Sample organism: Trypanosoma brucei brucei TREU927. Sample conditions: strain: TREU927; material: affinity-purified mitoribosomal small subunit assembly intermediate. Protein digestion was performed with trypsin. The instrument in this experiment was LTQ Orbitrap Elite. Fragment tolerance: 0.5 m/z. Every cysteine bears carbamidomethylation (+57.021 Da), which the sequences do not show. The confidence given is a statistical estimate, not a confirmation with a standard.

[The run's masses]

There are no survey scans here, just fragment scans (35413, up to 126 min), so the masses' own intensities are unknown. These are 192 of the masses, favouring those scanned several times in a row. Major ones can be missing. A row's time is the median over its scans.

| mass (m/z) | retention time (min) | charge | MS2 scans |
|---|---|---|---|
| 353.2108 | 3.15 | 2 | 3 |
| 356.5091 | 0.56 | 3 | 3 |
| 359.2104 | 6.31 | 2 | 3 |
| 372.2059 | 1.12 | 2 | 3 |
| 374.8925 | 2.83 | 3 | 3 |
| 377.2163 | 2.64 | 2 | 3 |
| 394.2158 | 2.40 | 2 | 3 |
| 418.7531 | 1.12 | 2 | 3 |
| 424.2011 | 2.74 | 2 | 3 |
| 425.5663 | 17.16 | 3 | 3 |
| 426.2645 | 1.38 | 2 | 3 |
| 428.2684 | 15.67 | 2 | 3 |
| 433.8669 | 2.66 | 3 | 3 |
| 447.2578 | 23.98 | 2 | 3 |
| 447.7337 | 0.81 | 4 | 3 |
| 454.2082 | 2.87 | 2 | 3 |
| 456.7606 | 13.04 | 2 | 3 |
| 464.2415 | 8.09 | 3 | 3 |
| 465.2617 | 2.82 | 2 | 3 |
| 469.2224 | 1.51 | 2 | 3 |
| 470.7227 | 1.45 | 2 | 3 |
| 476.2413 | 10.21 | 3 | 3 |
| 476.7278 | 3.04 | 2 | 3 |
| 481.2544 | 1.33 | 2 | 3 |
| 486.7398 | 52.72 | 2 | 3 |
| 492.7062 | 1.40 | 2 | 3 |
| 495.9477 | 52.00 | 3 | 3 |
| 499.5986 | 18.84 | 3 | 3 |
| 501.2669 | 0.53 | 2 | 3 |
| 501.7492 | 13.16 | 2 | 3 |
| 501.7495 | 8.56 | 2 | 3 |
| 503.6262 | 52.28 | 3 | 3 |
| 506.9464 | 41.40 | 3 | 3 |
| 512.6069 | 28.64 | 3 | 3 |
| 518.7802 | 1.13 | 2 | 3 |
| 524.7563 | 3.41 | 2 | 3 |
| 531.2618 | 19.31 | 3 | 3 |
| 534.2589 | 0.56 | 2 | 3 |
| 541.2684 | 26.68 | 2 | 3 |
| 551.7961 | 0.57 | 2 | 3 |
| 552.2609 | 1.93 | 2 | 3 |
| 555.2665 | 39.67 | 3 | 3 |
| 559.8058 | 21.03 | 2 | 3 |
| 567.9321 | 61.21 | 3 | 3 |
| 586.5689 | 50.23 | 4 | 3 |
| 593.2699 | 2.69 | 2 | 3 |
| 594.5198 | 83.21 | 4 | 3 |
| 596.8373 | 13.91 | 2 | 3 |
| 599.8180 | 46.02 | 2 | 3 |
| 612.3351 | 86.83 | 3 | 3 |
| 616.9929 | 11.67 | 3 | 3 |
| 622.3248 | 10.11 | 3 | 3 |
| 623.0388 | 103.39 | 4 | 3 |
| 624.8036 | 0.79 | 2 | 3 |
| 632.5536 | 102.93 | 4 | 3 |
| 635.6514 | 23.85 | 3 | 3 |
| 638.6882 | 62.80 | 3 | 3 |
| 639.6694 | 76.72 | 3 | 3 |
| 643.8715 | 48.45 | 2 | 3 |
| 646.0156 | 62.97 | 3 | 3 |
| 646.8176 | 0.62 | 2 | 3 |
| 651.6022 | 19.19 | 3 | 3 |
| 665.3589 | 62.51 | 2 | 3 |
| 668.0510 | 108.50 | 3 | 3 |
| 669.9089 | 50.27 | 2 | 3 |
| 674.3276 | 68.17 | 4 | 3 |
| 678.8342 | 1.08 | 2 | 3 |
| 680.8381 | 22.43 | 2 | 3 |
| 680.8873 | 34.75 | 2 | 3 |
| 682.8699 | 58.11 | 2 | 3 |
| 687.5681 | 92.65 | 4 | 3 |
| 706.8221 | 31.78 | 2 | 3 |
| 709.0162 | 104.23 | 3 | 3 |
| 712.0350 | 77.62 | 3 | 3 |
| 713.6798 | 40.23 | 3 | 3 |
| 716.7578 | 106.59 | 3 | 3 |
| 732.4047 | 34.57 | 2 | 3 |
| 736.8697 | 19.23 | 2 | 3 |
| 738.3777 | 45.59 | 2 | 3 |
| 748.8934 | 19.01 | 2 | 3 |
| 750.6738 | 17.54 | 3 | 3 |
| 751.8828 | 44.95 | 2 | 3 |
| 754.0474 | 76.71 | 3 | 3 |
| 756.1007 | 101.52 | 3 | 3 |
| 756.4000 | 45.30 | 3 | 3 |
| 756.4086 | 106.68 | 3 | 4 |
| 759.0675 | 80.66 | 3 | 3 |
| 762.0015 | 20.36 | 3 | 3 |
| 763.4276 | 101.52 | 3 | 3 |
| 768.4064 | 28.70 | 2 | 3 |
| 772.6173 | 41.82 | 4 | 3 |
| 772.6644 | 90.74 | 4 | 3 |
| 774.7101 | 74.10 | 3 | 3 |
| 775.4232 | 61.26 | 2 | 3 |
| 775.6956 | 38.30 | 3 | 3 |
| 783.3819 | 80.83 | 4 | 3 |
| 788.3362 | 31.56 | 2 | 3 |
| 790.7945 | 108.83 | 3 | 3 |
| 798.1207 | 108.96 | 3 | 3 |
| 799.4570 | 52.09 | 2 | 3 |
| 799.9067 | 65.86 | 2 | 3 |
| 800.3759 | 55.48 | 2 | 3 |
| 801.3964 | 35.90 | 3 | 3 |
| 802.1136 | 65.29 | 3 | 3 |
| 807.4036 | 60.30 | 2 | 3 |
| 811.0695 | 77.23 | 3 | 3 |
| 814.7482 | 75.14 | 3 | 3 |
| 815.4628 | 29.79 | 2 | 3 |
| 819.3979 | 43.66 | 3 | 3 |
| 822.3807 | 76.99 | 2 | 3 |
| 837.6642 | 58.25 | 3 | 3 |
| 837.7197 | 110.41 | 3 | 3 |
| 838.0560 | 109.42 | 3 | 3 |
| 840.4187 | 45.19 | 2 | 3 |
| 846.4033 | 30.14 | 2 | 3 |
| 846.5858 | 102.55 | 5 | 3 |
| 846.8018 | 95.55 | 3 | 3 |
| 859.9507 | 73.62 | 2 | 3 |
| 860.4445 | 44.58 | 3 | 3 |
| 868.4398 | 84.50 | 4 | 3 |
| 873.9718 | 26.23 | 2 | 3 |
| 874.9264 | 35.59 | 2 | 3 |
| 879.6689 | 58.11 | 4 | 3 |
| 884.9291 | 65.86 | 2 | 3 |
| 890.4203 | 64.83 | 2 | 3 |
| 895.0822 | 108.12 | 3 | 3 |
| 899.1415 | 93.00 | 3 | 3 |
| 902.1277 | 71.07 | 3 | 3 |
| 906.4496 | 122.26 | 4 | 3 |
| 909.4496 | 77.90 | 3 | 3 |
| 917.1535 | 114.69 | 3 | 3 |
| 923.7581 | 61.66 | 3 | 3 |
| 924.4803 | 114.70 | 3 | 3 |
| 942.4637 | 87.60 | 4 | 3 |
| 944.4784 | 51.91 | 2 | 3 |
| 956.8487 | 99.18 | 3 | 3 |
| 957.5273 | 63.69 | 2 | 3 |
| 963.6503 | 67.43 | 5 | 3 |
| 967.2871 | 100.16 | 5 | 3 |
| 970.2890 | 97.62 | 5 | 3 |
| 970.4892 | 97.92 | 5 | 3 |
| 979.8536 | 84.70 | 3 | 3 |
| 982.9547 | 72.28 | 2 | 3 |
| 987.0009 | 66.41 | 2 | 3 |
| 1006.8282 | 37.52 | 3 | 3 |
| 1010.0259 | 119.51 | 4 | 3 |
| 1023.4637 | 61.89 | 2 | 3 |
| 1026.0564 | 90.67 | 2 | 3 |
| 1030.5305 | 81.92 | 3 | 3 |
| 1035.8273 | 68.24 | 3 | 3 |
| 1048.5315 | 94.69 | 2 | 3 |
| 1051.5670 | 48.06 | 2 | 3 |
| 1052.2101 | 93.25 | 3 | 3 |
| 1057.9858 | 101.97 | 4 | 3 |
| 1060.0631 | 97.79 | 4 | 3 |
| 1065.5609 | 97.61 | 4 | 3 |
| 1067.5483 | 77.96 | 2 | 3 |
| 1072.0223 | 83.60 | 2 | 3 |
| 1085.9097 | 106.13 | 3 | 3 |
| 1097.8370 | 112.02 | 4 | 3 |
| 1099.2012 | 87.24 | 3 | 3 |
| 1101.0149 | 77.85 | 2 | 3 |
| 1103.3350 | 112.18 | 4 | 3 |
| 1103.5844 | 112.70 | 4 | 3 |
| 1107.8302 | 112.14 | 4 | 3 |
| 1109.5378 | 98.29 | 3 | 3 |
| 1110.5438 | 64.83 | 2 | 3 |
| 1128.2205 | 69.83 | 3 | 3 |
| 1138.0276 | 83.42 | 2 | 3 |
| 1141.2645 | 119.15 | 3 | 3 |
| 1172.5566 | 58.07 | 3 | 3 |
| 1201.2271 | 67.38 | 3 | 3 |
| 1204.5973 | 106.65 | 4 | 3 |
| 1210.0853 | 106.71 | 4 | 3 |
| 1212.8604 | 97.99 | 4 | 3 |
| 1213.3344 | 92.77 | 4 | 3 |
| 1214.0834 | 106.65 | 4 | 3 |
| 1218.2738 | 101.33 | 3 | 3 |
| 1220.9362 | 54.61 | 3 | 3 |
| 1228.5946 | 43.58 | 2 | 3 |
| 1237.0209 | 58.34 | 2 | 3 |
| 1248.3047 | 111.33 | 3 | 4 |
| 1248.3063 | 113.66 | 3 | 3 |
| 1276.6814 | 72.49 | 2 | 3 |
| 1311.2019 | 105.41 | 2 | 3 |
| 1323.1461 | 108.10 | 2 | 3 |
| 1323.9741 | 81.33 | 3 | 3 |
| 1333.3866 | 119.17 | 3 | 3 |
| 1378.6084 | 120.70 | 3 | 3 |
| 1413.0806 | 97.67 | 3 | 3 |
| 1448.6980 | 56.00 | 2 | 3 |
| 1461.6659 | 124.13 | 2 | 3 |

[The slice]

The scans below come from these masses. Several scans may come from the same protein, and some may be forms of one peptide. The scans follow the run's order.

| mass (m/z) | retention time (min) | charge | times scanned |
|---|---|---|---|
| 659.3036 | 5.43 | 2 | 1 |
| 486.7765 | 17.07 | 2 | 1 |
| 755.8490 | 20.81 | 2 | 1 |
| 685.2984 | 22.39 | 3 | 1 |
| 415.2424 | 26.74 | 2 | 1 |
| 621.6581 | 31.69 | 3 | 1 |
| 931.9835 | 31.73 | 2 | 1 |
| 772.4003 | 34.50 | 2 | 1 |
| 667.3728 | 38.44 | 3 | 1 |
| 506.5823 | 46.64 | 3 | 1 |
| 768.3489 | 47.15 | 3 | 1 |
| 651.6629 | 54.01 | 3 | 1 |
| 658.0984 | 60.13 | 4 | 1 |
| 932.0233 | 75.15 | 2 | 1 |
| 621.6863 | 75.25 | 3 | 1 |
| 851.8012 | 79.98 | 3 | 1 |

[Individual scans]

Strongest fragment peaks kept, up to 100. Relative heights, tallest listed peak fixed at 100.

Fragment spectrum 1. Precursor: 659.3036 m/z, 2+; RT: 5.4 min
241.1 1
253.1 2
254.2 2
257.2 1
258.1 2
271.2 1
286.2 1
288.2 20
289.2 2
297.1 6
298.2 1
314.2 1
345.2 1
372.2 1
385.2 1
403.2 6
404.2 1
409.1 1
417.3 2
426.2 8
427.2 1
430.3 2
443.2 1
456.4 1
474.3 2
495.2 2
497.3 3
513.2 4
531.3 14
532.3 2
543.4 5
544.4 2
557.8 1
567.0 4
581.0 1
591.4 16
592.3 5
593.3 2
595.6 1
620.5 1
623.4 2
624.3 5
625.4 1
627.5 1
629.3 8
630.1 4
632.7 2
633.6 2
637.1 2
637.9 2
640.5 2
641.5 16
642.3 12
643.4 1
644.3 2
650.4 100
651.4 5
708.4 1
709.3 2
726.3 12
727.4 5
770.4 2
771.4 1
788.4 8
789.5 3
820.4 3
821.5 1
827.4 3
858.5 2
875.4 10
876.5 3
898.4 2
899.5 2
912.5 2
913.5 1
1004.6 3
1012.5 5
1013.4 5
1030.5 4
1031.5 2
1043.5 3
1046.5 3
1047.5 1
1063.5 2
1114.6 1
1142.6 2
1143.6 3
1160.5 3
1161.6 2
Peptide matches:
#1 QGQESEQGADLR (99%)
From: DRBM domain-containing protein (Tb03.28C22.80, Q57WD9)
Peak assignments: 288.2 y2 | 297.1 b3-NH3 | 403.2 y3 | 404.2 y3 iso1 | 426.2 b4-NH3 | 427.2 b4-NH3 iso1 | 474.3 y4 | 513.2 b5-NH3 | 531.3 y5 | 532.3 y5 iso1 | 650.4 parent-H2O 2+ | 788.4 y7 | 789.5 y7 iso1 | 827.4 b8-NH3 | 875.4 y8 | 876.5 y8 iso1 | 1004.6 y9 | 1012.5 b10-H2O | 1030.5 b10 | 1031.5 b10 iso1 | 1143.6 b11

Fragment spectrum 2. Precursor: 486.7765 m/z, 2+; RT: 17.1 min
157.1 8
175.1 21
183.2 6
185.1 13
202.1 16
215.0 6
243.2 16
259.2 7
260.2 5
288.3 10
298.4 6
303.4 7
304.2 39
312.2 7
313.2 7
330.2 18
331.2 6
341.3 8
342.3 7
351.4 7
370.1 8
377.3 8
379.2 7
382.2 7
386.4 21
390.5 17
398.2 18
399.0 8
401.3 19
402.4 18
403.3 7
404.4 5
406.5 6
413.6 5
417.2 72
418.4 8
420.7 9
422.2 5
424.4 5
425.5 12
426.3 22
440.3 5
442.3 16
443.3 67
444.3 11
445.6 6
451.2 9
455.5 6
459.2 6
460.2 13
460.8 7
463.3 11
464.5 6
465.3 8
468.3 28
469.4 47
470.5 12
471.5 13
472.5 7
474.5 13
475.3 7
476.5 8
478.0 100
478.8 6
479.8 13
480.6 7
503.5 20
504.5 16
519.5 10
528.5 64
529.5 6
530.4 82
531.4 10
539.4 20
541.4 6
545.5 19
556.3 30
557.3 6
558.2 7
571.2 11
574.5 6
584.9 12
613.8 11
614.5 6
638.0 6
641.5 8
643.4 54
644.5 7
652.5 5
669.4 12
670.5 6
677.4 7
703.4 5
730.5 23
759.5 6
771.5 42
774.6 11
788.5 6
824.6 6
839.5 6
Peptide matches:
#1 SNQLLIER (95%)
From: DRBM domain-containing protein (Tb03.28C22.80, Q57WD9)
Peak assignments: 175.1 y1 | 185.1 b2-NH3 | 202.1 b2 | 304.2 y2 | 312.2 b3-H2O | 313.2 b3-NH3 | 330.2 b3 | 386.4 y6 2+ | 417.2 y3 | 418.4 y3 iso1 | 443.3 b4 | 444.3 b4 iso1 | 478.0 parent-H2O 2+ | 530.4 y4 | 531.4 y4 iso1 | 539.4 b5-NH3 | 556.3 b5 | 557.3 b5 iso1 | 643.4 y5 | 644.5 y5 iso1 | 652.5 b6-NH3 | 669.4 b6 | 670.5 b6 iso1 | 771.5 y6

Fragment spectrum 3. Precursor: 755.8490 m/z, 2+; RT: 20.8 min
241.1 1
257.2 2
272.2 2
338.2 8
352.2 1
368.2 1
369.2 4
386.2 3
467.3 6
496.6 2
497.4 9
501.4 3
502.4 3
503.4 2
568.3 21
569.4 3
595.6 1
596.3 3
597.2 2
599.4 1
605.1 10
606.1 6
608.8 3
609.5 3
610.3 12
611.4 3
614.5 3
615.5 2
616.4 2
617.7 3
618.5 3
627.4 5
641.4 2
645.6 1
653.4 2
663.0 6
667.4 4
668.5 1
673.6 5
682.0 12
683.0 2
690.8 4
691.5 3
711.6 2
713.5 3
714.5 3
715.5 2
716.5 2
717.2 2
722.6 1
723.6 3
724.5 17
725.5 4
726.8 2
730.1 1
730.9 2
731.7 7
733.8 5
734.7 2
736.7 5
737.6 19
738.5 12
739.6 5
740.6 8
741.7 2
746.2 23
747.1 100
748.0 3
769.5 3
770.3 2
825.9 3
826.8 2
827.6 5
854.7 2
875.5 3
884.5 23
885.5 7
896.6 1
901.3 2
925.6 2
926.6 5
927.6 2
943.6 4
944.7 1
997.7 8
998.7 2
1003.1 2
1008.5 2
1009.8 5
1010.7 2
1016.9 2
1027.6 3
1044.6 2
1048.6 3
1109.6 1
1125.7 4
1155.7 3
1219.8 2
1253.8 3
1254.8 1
Peptide matches:
#1 QEQQLCGVTEYR (99%)
From: DRBM domain-containing protein (Tb03.28C22.80, Q57WD9)
Peak assignments: 338.2 y2 | 369.2 b3-NH3 | 386.2 b3 | 467.3 y3 | 497.4 b4-NH3 | 568.3 y4 | 569.4 y4 iso1 | 609.5 b5-H2O | 610.3 b5-NH3 | 611.4 b5-NH3 iso1 | 627.4 b5 | 667.4 y5 | 668.5 y5 iso1 | 724.5 y6 | 725.5 y6 iso1 | 747.1 parent-H2O 2+ | 769.5 b6-H2O | 884.5 y7 | 885.5 y7 iso1 | 926.6 b8-NH3 | 927.6 b8-NH3 iso1 | 943.6 b8 | 944.7 b8 iso1 | 997.7 y8 | 998.7 y8 iso1 | 1027.6 b9-NH3 | 1125.7 y9 | 1155.7 b10-H2O | 1253.8 y10 | 1254.8 y10 iso1

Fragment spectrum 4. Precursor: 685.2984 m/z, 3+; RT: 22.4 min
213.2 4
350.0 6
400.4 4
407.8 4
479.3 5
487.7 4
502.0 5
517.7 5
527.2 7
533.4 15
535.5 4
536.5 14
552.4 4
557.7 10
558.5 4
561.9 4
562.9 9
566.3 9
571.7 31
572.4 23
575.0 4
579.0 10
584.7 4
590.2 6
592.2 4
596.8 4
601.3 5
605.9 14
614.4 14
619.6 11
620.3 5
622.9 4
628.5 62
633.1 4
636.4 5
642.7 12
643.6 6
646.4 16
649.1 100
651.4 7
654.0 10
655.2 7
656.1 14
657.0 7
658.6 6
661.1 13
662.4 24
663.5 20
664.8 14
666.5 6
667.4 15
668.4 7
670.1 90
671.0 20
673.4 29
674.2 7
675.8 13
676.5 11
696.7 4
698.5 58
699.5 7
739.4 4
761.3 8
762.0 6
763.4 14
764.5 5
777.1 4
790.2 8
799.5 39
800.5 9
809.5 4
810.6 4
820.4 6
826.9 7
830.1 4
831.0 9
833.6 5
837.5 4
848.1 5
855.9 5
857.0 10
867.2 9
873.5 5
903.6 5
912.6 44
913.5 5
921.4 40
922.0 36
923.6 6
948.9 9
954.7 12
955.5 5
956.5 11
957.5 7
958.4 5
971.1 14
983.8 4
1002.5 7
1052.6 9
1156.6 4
Peptide matches:
#1 IVESHCFEECTEGSLEK (99%)
From: DRBM domain-containing protein (Tb03.28C22.80, Q57WD9)
Peak assignments: 213.2 b2 | 533.4 y5 | 566.3 b5 or b9 2+ | 571.7 y14 3+ | 646.4 b10 2+ | 662.4 y6 | 664.8 y11 2+ | 761.3 b12 2+ | 763.4 y7 | 764.5 y7 iso1 | 857.0 y14 2+ | 873.5 b7 | 912.6 y15-H2O 2+ | 921.4 y15 2+ | 923.6 y8 | 954.7 b16 2+ | 971.1 y16 2+ | 1002.5 b8 | 1052.6 y9

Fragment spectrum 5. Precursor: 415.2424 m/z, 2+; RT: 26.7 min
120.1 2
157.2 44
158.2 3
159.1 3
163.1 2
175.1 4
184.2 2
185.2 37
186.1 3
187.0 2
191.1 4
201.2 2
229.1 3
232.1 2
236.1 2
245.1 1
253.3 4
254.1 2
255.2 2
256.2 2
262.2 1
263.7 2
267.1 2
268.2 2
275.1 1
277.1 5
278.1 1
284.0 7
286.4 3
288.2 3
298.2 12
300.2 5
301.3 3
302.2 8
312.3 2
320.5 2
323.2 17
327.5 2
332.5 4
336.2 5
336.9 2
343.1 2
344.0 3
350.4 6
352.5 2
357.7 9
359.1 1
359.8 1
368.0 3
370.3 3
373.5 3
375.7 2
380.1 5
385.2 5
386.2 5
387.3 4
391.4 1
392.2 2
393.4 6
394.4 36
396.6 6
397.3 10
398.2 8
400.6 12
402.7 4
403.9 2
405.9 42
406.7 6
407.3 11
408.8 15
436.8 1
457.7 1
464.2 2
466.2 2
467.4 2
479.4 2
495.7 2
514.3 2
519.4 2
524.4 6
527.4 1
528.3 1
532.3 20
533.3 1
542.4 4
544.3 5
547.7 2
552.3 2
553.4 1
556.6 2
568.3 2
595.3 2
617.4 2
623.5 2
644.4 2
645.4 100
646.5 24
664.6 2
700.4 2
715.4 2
Peptide matches:
#1 AIIDELR (85%)
From: DRBM domain-containing protein (Tb03.28C22.80, Q57WD9)
Peak assignments: 157.2 a2 | 175.1 y1 | 185.2 b2 | 288.2 y2 | 298.2 b3 | 323.2 y5 2+ | 405.9 parent-H2O 2+ | 524.4 b5-H2O | 532.3 y4 | 533.3 y4 iso1 | 542.4 b5 | 645.4 y5 | 646.5 y5 iso1

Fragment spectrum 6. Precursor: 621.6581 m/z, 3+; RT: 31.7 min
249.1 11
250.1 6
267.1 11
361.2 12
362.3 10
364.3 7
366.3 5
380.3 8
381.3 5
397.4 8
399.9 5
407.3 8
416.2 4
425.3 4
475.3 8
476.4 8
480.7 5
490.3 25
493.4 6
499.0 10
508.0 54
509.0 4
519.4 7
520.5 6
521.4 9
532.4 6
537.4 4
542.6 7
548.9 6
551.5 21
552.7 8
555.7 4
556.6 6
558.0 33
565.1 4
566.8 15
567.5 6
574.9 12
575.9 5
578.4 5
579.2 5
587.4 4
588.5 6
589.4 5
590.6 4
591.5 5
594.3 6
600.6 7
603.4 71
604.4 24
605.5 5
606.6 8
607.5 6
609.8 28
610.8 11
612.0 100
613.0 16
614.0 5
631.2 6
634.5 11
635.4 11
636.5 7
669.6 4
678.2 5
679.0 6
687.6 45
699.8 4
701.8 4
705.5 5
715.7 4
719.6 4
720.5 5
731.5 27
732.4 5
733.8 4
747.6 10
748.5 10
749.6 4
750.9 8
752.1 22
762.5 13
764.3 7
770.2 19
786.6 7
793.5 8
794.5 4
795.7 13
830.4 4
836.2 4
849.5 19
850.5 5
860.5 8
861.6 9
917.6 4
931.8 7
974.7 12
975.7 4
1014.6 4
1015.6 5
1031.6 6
Peptide matches:
#1 YRAELESPSVQLESVR (99%)
From: DRBM domain-containing protein (Tb03.28C22.80, Q57WD9)
Peak assignments: 361.2 y3 | 490.3 y4 | 508.0 y9 2+ | 551.5 y10 2+ | 558.0 b10-H2O 2+ | 566.8 b10 2+ | 603.4 y5 | 604.4 y5 iso1 | 687.6 b12 2+ | 731.5 y6 | 732.4 y6 iso1 | 752.1 b13 2+ | 762.5 b6 | 795.7 b14 2+ | 849.5 b7 | 917.6 y8 | 1014.6 y9

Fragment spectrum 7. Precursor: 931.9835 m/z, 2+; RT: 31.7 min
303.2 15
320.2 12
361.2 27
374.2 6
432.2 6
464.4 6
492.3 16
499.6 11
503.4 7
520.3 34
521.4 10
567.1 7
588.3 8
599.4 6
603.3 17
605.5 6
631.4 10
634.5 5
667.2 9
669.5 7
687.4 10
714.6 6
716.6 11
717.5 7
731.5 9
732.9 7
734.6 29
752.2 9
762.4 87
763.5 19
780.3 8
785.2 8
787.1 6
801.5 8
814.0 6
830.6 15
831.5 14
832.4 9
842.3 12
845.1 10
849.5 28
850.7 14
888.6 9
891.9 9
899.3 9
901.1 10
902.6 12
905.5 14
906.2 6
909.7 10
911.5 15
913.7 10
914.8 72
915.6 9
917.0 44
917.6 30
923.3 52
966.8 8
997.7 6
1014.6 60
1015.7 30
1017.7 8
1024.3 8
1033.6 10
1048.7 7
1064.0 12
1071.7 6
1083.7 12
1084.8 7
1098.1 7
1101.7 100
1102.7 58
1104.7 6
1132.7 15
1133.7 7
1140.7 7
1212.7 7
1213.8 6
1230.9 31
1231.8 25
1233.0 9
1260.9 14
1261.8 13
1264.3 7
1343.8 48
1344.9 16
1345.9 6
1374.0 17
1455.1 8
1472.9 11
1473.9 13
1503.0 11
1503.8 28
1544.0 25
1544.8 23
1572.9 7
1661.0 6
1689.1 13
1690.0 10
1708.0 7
The same neutral mass as scan 6, at another charge and at about the same time. The peaks in common include that scan's b6, b7, b13 2+, y3, y5, y6, y8 and y9.
Peptide matches:
#1 YRAELESPSVQLESVR (99%)
From: DRBM domain-containing protein (Tb03.28C22.80, Q57WD9)
Peak assignments: 303.2 b2-NH3 | 320.2 b2 | 361.2 y3 | 374.2 b3-NH3 | 492.3 a4 | 503.4 b4-NH3 | 520.3 b4 | 521.4 b4 iso1 | 603.3 y5 | 605.5 a5 | 714.6 y6-NH3 | 731.5 y6 | 734.6 a6 | 752.2 b13 2+ | 762.4 b6 | 763.5 b6 iso1 | 830.6 y7 | 845.1 b15 2+ | 849.5 b7 | 917.6 y8 | 923.3 parent-H2O 2+ | 997.7 y9-NH3 | 1014.6 y9 | 1015.7 y9 iso1 | 1033.6 b9 | 1083.7 y10-H2O | 1084.8 y10-H2O iso1 | 1101.7 y10 | 1102.7 y10 iso1 | 1104.7 a10 | 1132.7 b10 | 1133.7 b10 iso1 | 1212.7 y11-H2O | 1230.9 y11 | 1231.8 y11 iso1 | 1343.8 y12 | 1344.9 y12 iso1 | 1472.9 y13 | 1473.9 y13 iso1 | 1503.0 b13 | 1544.0 y14 | 1572.9 b14-NH3 | 1689.1 b15 | 1690.0 b15 iso1

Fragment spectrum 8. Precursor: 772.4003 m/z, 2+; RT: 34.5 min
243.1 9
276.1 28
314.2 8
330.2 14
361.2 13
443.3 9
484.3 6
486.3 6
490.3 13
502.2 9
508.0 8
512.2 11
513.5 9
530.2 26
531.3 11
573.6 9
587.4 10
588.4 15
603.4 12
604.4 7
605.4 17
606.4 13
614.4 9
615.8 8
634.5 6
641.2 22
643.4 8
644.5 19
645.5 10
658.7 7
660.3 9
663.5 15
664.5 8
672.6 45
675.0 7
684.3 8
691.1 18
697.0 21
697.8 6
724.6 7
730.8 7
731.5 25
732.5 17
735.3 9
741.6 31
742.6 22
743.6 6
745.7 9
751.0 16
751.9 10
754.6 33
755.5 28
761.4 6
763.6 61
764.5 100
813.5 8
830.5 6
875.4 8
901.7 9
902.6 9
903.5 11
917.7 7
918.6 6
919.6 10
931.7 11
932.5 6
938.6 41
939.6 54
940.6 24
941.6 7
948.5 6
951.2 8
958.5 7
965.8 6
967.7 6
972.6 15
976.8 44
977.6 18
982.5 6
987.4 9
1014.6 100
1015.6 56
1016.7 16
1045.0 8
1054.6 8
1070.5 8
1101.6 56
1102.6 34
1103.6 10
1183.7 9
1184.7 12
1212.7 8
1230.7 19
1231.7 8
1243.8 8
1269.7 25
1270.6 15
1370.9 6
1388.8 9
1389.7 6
Compared with scan 7, this peptide measures about 319.17 Da lighter. Shared peaks include that scan's y3, y5, y6, y7, y8, y9, y10 and y11. Moved by the same mass: that scan's b6 to 443.3 (b4 here), b7 to 530.2 (b5 here), b13 to 1183.7 (b11 here).
Peptide matches:
#1 AELESPSVQLESVR (99%)
From: DRBM domain-containing protein (Tb03.28C22.80, Q57WD9)
Peak assignments: 314.2 b3 | 361.2 y3 | 443.3 b4 | 490.3 y4 | 502.2 a5 | 508.0 y9 2+ | 512.2 b5-H2O | 530.2 b5 | 531.3 b5 iso1 | 603.4 y5 | 615.8 y11 2+ | 672.6 y12 2+ | 731.5 y6 | 763.6 parent-H2O 2+ | 830.5 y7 | 917.7 y8 | 1014.6 y9 | 1015.6 y9 iso1 | 1054.6 b10 | 1101.6 y10 | 1102.6 y10 iso1 | 1183.7 b11 | 1212.7 y11-H2O | 1230.7 y11 | 1231.7 y11 iso1

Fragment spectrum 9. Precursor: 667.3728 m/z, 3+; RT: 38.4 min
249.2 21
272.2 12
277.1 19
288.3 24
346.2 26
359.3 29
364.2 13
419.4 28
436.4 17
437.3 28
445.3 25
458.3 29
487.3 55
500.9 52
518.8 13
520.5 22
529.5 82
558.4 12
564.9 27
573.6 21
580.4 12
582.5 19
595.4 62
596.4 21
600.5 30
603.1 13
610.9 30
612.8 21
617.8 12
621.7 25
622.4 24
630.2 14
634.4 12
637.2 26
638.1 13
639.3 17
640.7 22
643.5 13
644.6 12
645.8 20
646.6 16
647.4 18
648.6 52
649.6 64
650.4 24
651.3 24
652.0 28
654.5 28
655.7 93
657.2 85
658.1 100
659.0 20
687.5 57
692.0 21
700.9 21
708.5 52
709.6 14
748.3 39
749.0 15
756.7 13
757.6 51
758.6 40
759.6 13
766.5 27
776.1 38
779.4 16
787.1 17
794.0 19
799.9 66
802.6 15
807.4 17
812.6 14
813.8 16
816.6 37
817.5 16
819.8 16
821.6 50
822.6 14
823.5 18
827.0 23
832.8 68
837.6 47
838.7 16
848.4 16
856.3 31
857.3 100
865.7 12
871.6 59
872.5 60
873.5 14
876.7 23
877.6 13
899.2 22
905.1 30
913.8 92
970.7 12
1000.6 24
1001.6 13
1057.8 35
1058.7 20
Peptide matches:
#1 RQATPLVAYQNASLQALR (99%)
From: DRBM domain-containing protein (Tb03.28C22.80, Q57WD9)
Peak assignments: 288.3 y2 | 359.3 y3 | 419.4 b8 2+ | 487.3 y4 | 500.9 y9 2+ or b9 2+ | 564.9 b10 2+ | 582.5 y10 2+ or y5-H2O | 600.5 y5 | 657.2 b12 2+ | 687.5 y6 | 700.9 b13 2+ | 757.6 b14 2+ | 766.5 b7 | 821.6 b15 2+ | 837.6 b8 | 838.7 b8 iso1 | 857.3 b16 2+ | 872.5 y8 | 873.5 y8 iso1 | 913.8 b17 2+ | 1000.6 y9 or b9

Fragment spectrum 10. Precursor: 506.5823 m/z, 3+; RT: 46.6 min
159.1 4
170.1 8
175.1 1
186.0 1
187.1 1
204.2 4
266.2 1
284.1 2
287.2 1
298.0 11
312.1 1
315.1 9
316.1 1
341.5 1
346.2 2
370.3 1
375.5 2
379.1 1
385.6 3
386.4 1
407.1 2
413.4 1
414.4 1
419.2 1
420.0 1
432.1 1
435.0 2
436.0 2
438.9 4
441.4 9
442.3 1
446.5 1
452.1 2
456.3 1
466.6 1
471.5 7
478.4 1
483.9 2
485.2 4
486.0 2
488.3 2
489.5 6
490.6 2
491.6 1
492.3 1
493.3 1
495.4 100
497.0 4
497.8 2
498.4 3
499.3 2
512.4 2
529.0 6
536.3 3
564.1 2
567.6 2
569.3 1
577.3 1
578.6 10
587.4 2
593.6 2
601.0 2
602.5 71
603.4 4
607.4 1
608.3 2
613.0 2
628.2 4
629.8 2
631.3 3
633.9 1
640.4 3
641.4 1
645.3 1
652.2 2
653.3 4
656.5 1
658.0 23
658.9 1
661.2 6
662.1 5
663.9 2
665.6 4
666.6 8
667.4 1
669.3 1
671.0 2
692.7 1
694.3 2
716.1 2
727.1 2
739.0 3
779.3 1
Peptide matches:
#1 WQFDAMVQHLSR (99%)
From: DRBM domain-containing protein (Tb03.28C22.80, Q57WD9)
Peak assignments: 298.0 b2-NH3 | 315.1 b2 | 471.5 y8 2+ | 529.0 y9 2+ | 602.5 y10 2+ | 631.3 b5-NH3 | 640.4 y5 | 641.4 y5 iso1 | 666.6 y11 2+

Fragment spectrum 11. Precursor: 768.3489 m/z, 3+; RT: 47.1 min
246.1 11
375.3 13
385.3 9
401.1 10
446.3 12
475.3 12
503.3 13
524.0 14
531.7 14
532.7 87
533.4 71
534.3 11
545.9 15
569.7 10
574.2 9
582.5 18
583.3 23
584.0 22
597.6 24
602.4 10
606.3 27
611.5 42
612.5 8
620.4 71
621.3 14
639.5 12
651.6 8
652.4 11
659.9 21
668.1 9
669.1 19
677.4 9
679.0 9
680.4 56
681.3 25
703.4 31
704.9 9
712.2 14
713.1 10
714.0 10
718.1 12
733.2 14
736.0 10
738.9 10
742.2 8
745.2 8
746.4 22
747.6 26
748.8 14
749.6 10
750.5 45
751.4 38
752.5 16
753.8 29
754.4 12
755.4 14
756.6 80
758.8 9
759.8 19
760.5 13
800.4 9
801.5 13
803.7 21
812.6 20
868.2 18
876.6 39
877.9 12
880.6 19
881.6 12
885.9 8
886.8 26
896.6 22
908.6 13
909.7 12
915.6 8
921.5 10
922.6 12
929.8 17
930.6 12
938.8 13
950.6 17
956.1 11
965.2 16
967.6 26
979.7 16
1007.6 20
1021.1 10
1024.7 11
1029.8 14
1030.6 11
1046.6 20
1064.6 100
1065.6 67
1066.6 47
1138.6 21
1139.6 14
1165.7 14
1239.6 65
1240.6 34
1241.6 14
Peptide matches:
#1 AYERDEWGMTPSLSFSAEAR (99%)
From: DRBM domain-containing protein (Tb03.28C22.80, Q57WD9)
Peak assignments: 246.1 y2 | 375.3 y3 | 446.3 y4 | 503.3 b4-NH3 | 532.7 y10 2+ | 533.4 y5 | 534.3 y5 iso1 | 583.3 y11 2+ | 611.5 b10-H2O 2+ | 620.4 b10 2+ | 669.1 b11 2+ or y13-NH3 2+ | 677.4 y13 2+ | 680.4 y6 | 681.3 y6 iso1 | 703.4 b12-H2O 2+ | 746.4 b6-H2O | 812.6 b14 2+ | 880.6 y8 | 881.6 y8 iso1 | 885.9 b15 2+ | 965.2 b17 2+ | 967.6 y9 | 1029.8 b18 2+ | 1064.6 y10 | 1065.6 y10 iso1 | 1138.6 b9 | 1139.6 b9 iso1 | 1165.7 y11 | 1239.6 b10 | 1240.6 b10 iso1

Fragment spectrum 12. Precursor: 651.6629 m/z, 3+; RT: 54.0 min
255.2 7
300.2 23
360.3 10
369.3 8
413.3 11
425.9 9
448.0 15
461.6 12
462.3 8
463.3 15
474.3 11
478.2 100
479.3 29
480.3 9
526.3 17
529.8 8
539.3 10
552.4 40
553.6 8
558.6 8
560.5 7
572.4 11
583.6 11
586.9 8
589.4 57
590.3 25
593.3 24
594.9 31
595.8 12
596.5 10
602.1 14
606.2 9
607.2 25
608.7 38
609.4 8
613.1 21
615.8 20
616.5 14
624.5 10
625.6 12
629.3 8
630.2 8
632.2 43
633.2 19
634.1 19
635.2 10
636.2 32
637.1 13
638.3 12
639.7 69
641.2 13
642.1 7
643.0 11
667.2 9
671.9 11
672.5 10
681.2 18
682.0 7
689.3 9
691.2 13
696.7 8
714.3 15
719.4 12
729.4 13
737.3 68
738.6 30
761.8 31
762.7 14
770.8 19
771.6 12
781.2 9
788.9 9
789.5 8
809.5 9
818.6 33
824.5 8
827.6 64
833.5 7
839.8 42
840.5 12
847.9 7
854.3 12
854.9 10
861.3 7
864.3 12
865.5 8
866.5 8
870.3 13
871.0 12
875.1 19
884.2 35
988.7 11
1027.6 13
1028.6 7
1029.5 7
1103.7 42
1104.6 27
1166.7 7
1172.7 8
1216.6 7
Peptide matches:
#1 DALLLHPDIDLSGDTMAR (99%)
From: DRBM domain-containing protein (Tb03.28C22.80, Q57WD9)
Peak assignments: 300.2 b3 | 369.3 y7 2+ | 413.3 b4 | 478.2 y4 | 479.3 y4 iso1 | 526.3 b5 | 552.4 b10 2+ | 593.3 y5 | 608.7 b11 2+ | 714.3 y13 2+ | 729.4 b14-H2O 2+ | 737.3 y7 | 770.8 y14 2+ | 788.9 b15 2+ | 818.6 y15-H2O 2+ | 827.6 y15 2+ | 884.2 y16 2+ | 1103.7 b10 | 1104.6 b10 iso1 | 1216.6 b11

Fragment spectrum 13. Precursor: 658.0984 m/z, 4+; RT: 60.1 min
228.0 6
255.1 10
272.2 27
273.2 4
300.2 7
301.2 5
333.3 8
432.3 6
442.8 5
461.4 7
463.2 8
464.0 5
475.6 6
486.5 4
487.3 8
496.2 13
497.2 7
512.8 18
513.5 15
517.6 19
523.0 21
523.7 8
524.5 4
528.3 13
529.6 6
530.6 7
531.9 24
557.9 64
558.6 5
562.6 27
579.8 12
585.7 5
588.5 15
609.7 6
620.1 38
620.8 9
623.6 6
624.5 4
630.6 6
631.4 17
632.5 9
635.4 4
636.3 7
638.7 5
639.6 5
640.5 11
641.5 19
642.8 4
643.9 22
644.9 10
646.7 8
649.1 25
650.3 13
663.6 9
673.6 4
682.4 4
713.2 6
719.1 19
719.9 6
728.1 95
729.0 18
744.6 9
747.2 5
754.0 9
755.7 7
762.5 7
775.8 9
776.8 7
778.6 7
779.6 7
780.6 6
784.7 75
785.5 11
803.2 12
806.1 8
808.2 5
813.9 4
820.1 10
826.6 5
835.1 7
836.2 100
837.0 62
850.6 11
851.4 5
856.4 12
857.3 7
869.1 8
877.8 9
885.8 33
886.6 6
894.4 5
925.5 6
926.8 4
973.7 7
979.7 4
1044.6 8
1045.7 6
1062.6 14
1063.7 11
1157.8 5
Peptide matches:
#1 EVLHAVLNDALESDVVFIHPQQR (99%)
From: DRBM domain-containing protein (Tb03.28C22.80, Q57WD9)
Peak assignments: 333.3 y5 2+ | 496.2 b9 2+ | 512.8 y8 2+ | 528.3 y4 | 531.9 b10 2+ | 562.6 y9 2+ | 588.5 b11 2+ | 620.1 y10 2+ | 631.4 b6-H2O | 632.5 b6-H2O iso1 | 643.9 b12-H2O 2+ | 663.6 y11 2+ | 719.1 y12-H2O 2+ | 728.1 y12 2+ | 754.0 b14 2+ | 762.5 b7 | 778.6 y6 | 784.7 y13 2+ | 820.1 y14 2+ | 877.8 y15 2+ | 925.5 y7 | 1062.6 b10 | 1063.7 b10 iso1

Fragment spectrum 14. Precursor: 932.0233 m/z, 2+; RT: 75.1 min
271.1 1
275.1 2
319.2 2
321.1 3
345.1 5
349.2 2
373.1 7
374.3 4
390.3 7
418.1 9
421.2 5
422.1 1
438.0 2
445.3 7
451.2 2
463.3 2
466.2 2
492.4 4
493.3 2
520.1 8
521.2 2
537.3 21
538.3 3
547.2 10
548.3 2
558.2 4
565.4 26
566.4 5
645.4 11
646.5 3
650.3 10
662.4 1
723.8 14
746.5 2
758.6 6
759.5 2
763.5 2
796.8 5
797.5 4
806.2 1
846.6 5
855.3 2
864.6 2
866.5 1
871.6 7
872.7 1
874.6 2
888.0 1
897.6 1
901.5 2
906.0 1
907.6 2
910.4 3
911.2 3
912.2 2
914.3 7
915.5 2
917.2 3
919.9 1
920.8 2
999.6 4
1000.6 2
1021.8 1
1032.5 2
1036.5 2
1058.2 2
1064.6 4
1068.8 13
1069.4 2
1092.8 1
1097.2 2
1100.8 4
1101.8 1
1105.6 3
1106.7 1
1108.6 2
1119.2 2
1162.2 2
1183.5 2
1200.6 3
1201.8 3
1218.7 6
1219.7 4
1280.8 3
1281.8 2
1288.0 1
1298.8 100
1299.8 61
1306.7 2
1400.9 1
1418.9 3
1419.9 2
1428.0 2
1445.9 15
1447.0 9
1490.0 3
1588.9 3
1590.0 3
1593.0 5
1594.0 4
Peptide matches:
#1 GGGVFFPTTQLLSLAVQK (99%)
From: DRBM domain-containing protein (Tb03.28C22.80, Q57WD9)
Peak assignments: 275.1 y2 | 374.3 y3 | 390.3 a5 | 418.1 b5 | 445.3 y4 | 537.3 a6 | 547.2 b6-H2O | 548.3 b6-H2O iso1 | 565.4 b6 | 566.4 b6 iso1 | 645.4 y6 | 646.5 y6 iso1 | 650.3 y12 2+ | 723.8 y13 2+ | 758.6 y7 | 759.5 y7 iso1 | 871.6 y8 | 872.7 y8 iso1 | 999.6 y9 | 1000.6 y9 iso1 | 1100.8 y10 | 1101.8 y10 iso1 | 1105.6 b11 | 1106.7 b11 iso1 | 1200.6 b12-H2O | 1218.7 b12 | 1219.7 b12 iso1 | 1280.8 y12-H2O | 1298.8 y12 | 1299.8 y12 iso1 | 1418.9 b14 | 1419.9 b14 iso1 | 1445.9 y13 | 1447.0 y13 iso1 | 1490.0 b15 | 1588.9 b16 | 1593.0 y14 | 1594.0 y14 iso1

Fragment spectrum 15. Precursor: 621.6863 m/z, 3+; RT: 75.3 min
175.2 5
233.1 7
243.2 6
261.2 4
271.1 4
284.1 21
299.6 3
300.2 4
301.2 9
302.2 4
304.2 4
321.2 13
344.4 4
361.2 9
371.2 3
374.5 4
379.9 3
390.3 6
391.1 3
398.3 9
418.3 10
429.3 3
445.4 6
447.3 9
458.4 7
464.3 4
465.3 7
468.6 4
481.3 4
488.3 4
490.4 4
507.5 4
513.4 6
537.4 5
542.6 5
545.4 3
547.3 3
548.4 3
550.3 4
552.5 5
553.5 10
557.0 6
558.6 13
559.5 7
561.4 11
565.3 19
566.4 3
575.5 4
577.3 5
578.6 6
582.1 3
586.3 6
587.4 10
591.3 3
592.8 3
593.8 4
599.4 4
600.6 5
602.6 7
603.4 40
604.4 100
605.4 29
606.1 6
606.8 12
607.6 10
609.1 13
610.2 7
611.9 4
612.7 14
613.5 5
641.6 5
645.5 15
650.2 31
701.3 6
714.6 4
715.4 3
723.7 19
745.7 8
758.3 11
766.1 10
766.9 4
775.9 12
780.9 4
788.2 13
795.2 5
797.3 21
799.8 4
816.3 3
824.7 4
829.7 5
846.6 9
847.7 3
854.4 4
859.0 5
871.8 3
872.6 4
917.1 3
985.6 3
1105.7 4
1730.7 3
The same neutral mass as scan 14, in a different charge state and at about the same time. Shared peaks include scan 14's b5, b6, b11, y4, y6, y12 2+ and y13 2+.
Peptide matches:
#1 GGGVFFPTTQLLSLAVQK (99%)
From: DRBM domain-containing protein (Tb03.28C22.80, Q57WD9)
Peak assignments: 243.2 a4 | 271.1 b4 | 379.9 y7 2+ | 390.3 a5 | 418.3 b5 | 445.4 y4 | 537.4 a6 | 547.3 b6-H2O | 553.5 b11 2+ | 558.6 y5 | 565.3 b6 | 566.4 b6 iso1 | 645.5 y6 | 650.2 y12 2+ | 723.7 y13 2+ | 745.7 b15 2+ | 788.2 y14-H2O 2+ | 797.3 y14 2+ | 846.6 y15 2+ | 1105.7 b11

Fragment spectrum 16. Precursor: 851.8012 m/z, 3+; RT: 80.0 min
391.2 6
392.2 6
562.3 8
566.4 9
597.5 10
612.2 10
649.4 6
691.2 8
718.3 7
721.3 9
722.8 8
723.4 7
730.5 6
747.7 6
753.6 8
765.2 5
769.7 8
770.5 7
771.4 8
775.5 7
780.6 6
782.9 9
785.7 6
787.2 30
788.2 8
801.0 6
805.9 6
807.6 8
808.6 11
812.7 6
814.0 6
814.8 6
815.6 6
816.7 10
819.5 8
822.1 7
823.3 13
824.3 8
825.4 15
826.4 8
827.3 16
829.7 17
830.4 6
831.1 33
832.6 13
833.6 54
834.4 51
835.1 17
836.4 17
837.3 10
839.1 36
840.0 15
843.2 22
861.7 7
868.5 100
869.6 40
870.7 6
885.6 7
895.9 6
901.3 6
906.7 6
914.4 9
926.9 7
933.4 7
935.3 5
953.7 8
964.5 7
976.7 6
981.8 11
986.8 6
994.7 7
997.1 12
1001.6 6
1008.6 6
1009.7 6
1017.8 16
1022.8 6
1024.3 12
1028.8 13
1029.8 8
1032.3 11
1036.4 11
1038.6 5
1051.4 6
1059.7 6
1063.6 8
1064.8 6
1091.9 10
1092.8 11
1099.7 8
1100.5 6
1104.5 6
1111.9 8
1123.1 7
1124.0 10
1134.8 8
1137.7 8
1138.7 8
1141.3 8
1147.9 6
Peptide matches:
#1 AELTFSPDANIATQLLPSSPLLVR (90%)
From: DRBM domain-containing protein (Tb03.28C22.80, Q57WD9)
Peak assignments: 562.3 b5 | 597.5 y5 | 649.4 b6 | 771.4 y7 | 787.2 b15 2+ | 868.5 y8 | 869.6 y8 iso1 | 914.4 b9-H2O | 981.8 y9

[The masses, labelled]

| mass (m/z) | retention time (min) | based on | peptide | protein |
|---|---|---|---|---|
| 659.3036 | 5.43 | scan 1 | QGQESEQGADLR | Tb03.28C22.80 |
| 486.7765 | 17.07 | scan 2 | SNQLLIER | Tb03.28C22.80 |
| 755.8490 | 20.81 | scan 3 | QEQQLCGVTEYR | Tb03.28C22.80 |
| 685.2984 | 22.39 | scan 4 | IVESHCFEECTEGSLEK | Tb03.28C22.80 |
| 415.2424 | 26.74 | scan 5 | AIIDELR | Tb03.28C22.80 |
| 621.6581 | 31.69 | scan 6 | YRAELESPSVQLESVR | Tb03.28C22.80 |
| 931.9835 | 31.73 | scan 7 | YRAELESPSVQLESVR | Tb03.28C22.80 |
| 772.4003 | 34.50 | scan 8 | AELESPSVQLESVR | Tb03.28C22.80 |
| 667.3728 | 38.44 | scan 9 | RQATPLVAYQNASLQALR | Tb03.28C22.80 |
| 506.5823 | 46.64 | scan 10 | WQFDAMVQHLSR | Tb03.28C22.80 |
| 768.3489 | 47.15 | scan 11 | AYERDEWGMTPSLSFSAEAR | Tb03.28C22.80 |
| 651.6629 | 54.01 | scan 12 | DALLLHPDIDLSGDTMAR | Tb03.28C22.80 |
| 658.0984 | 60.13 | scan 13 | EVLHAVLNDALESDVVFIHPQQR | Tb03.28C22.80 |
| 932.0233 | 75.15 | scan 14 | GGGVFFPTTQLLSLAVQK | Tb03.28C22.80 |
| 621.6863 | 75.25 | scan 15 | GGGVFFPTTQLLSLAVQK | Tb03.28C22.80 |
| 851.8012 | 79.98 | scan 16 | AELTFSPDANIATQLLPSSPLLVR | Tb03.28C22.80 |

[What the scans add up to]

- Scans 1, 2, 3, 4, 5, 6, 7, 8, 9, 10, 11, 12, 13, 14, 15 and 16: 14 peptides of DRBM domain-containing protein (Tb03.28C22.80, Q57WD9). These scans cover residues 167-178, 202-224, 265-271, 295-306, 311-330, 349-364, 376-392, 460-501, 504-515, 614-631, 688-695 and 722-739 of its 1218 residues.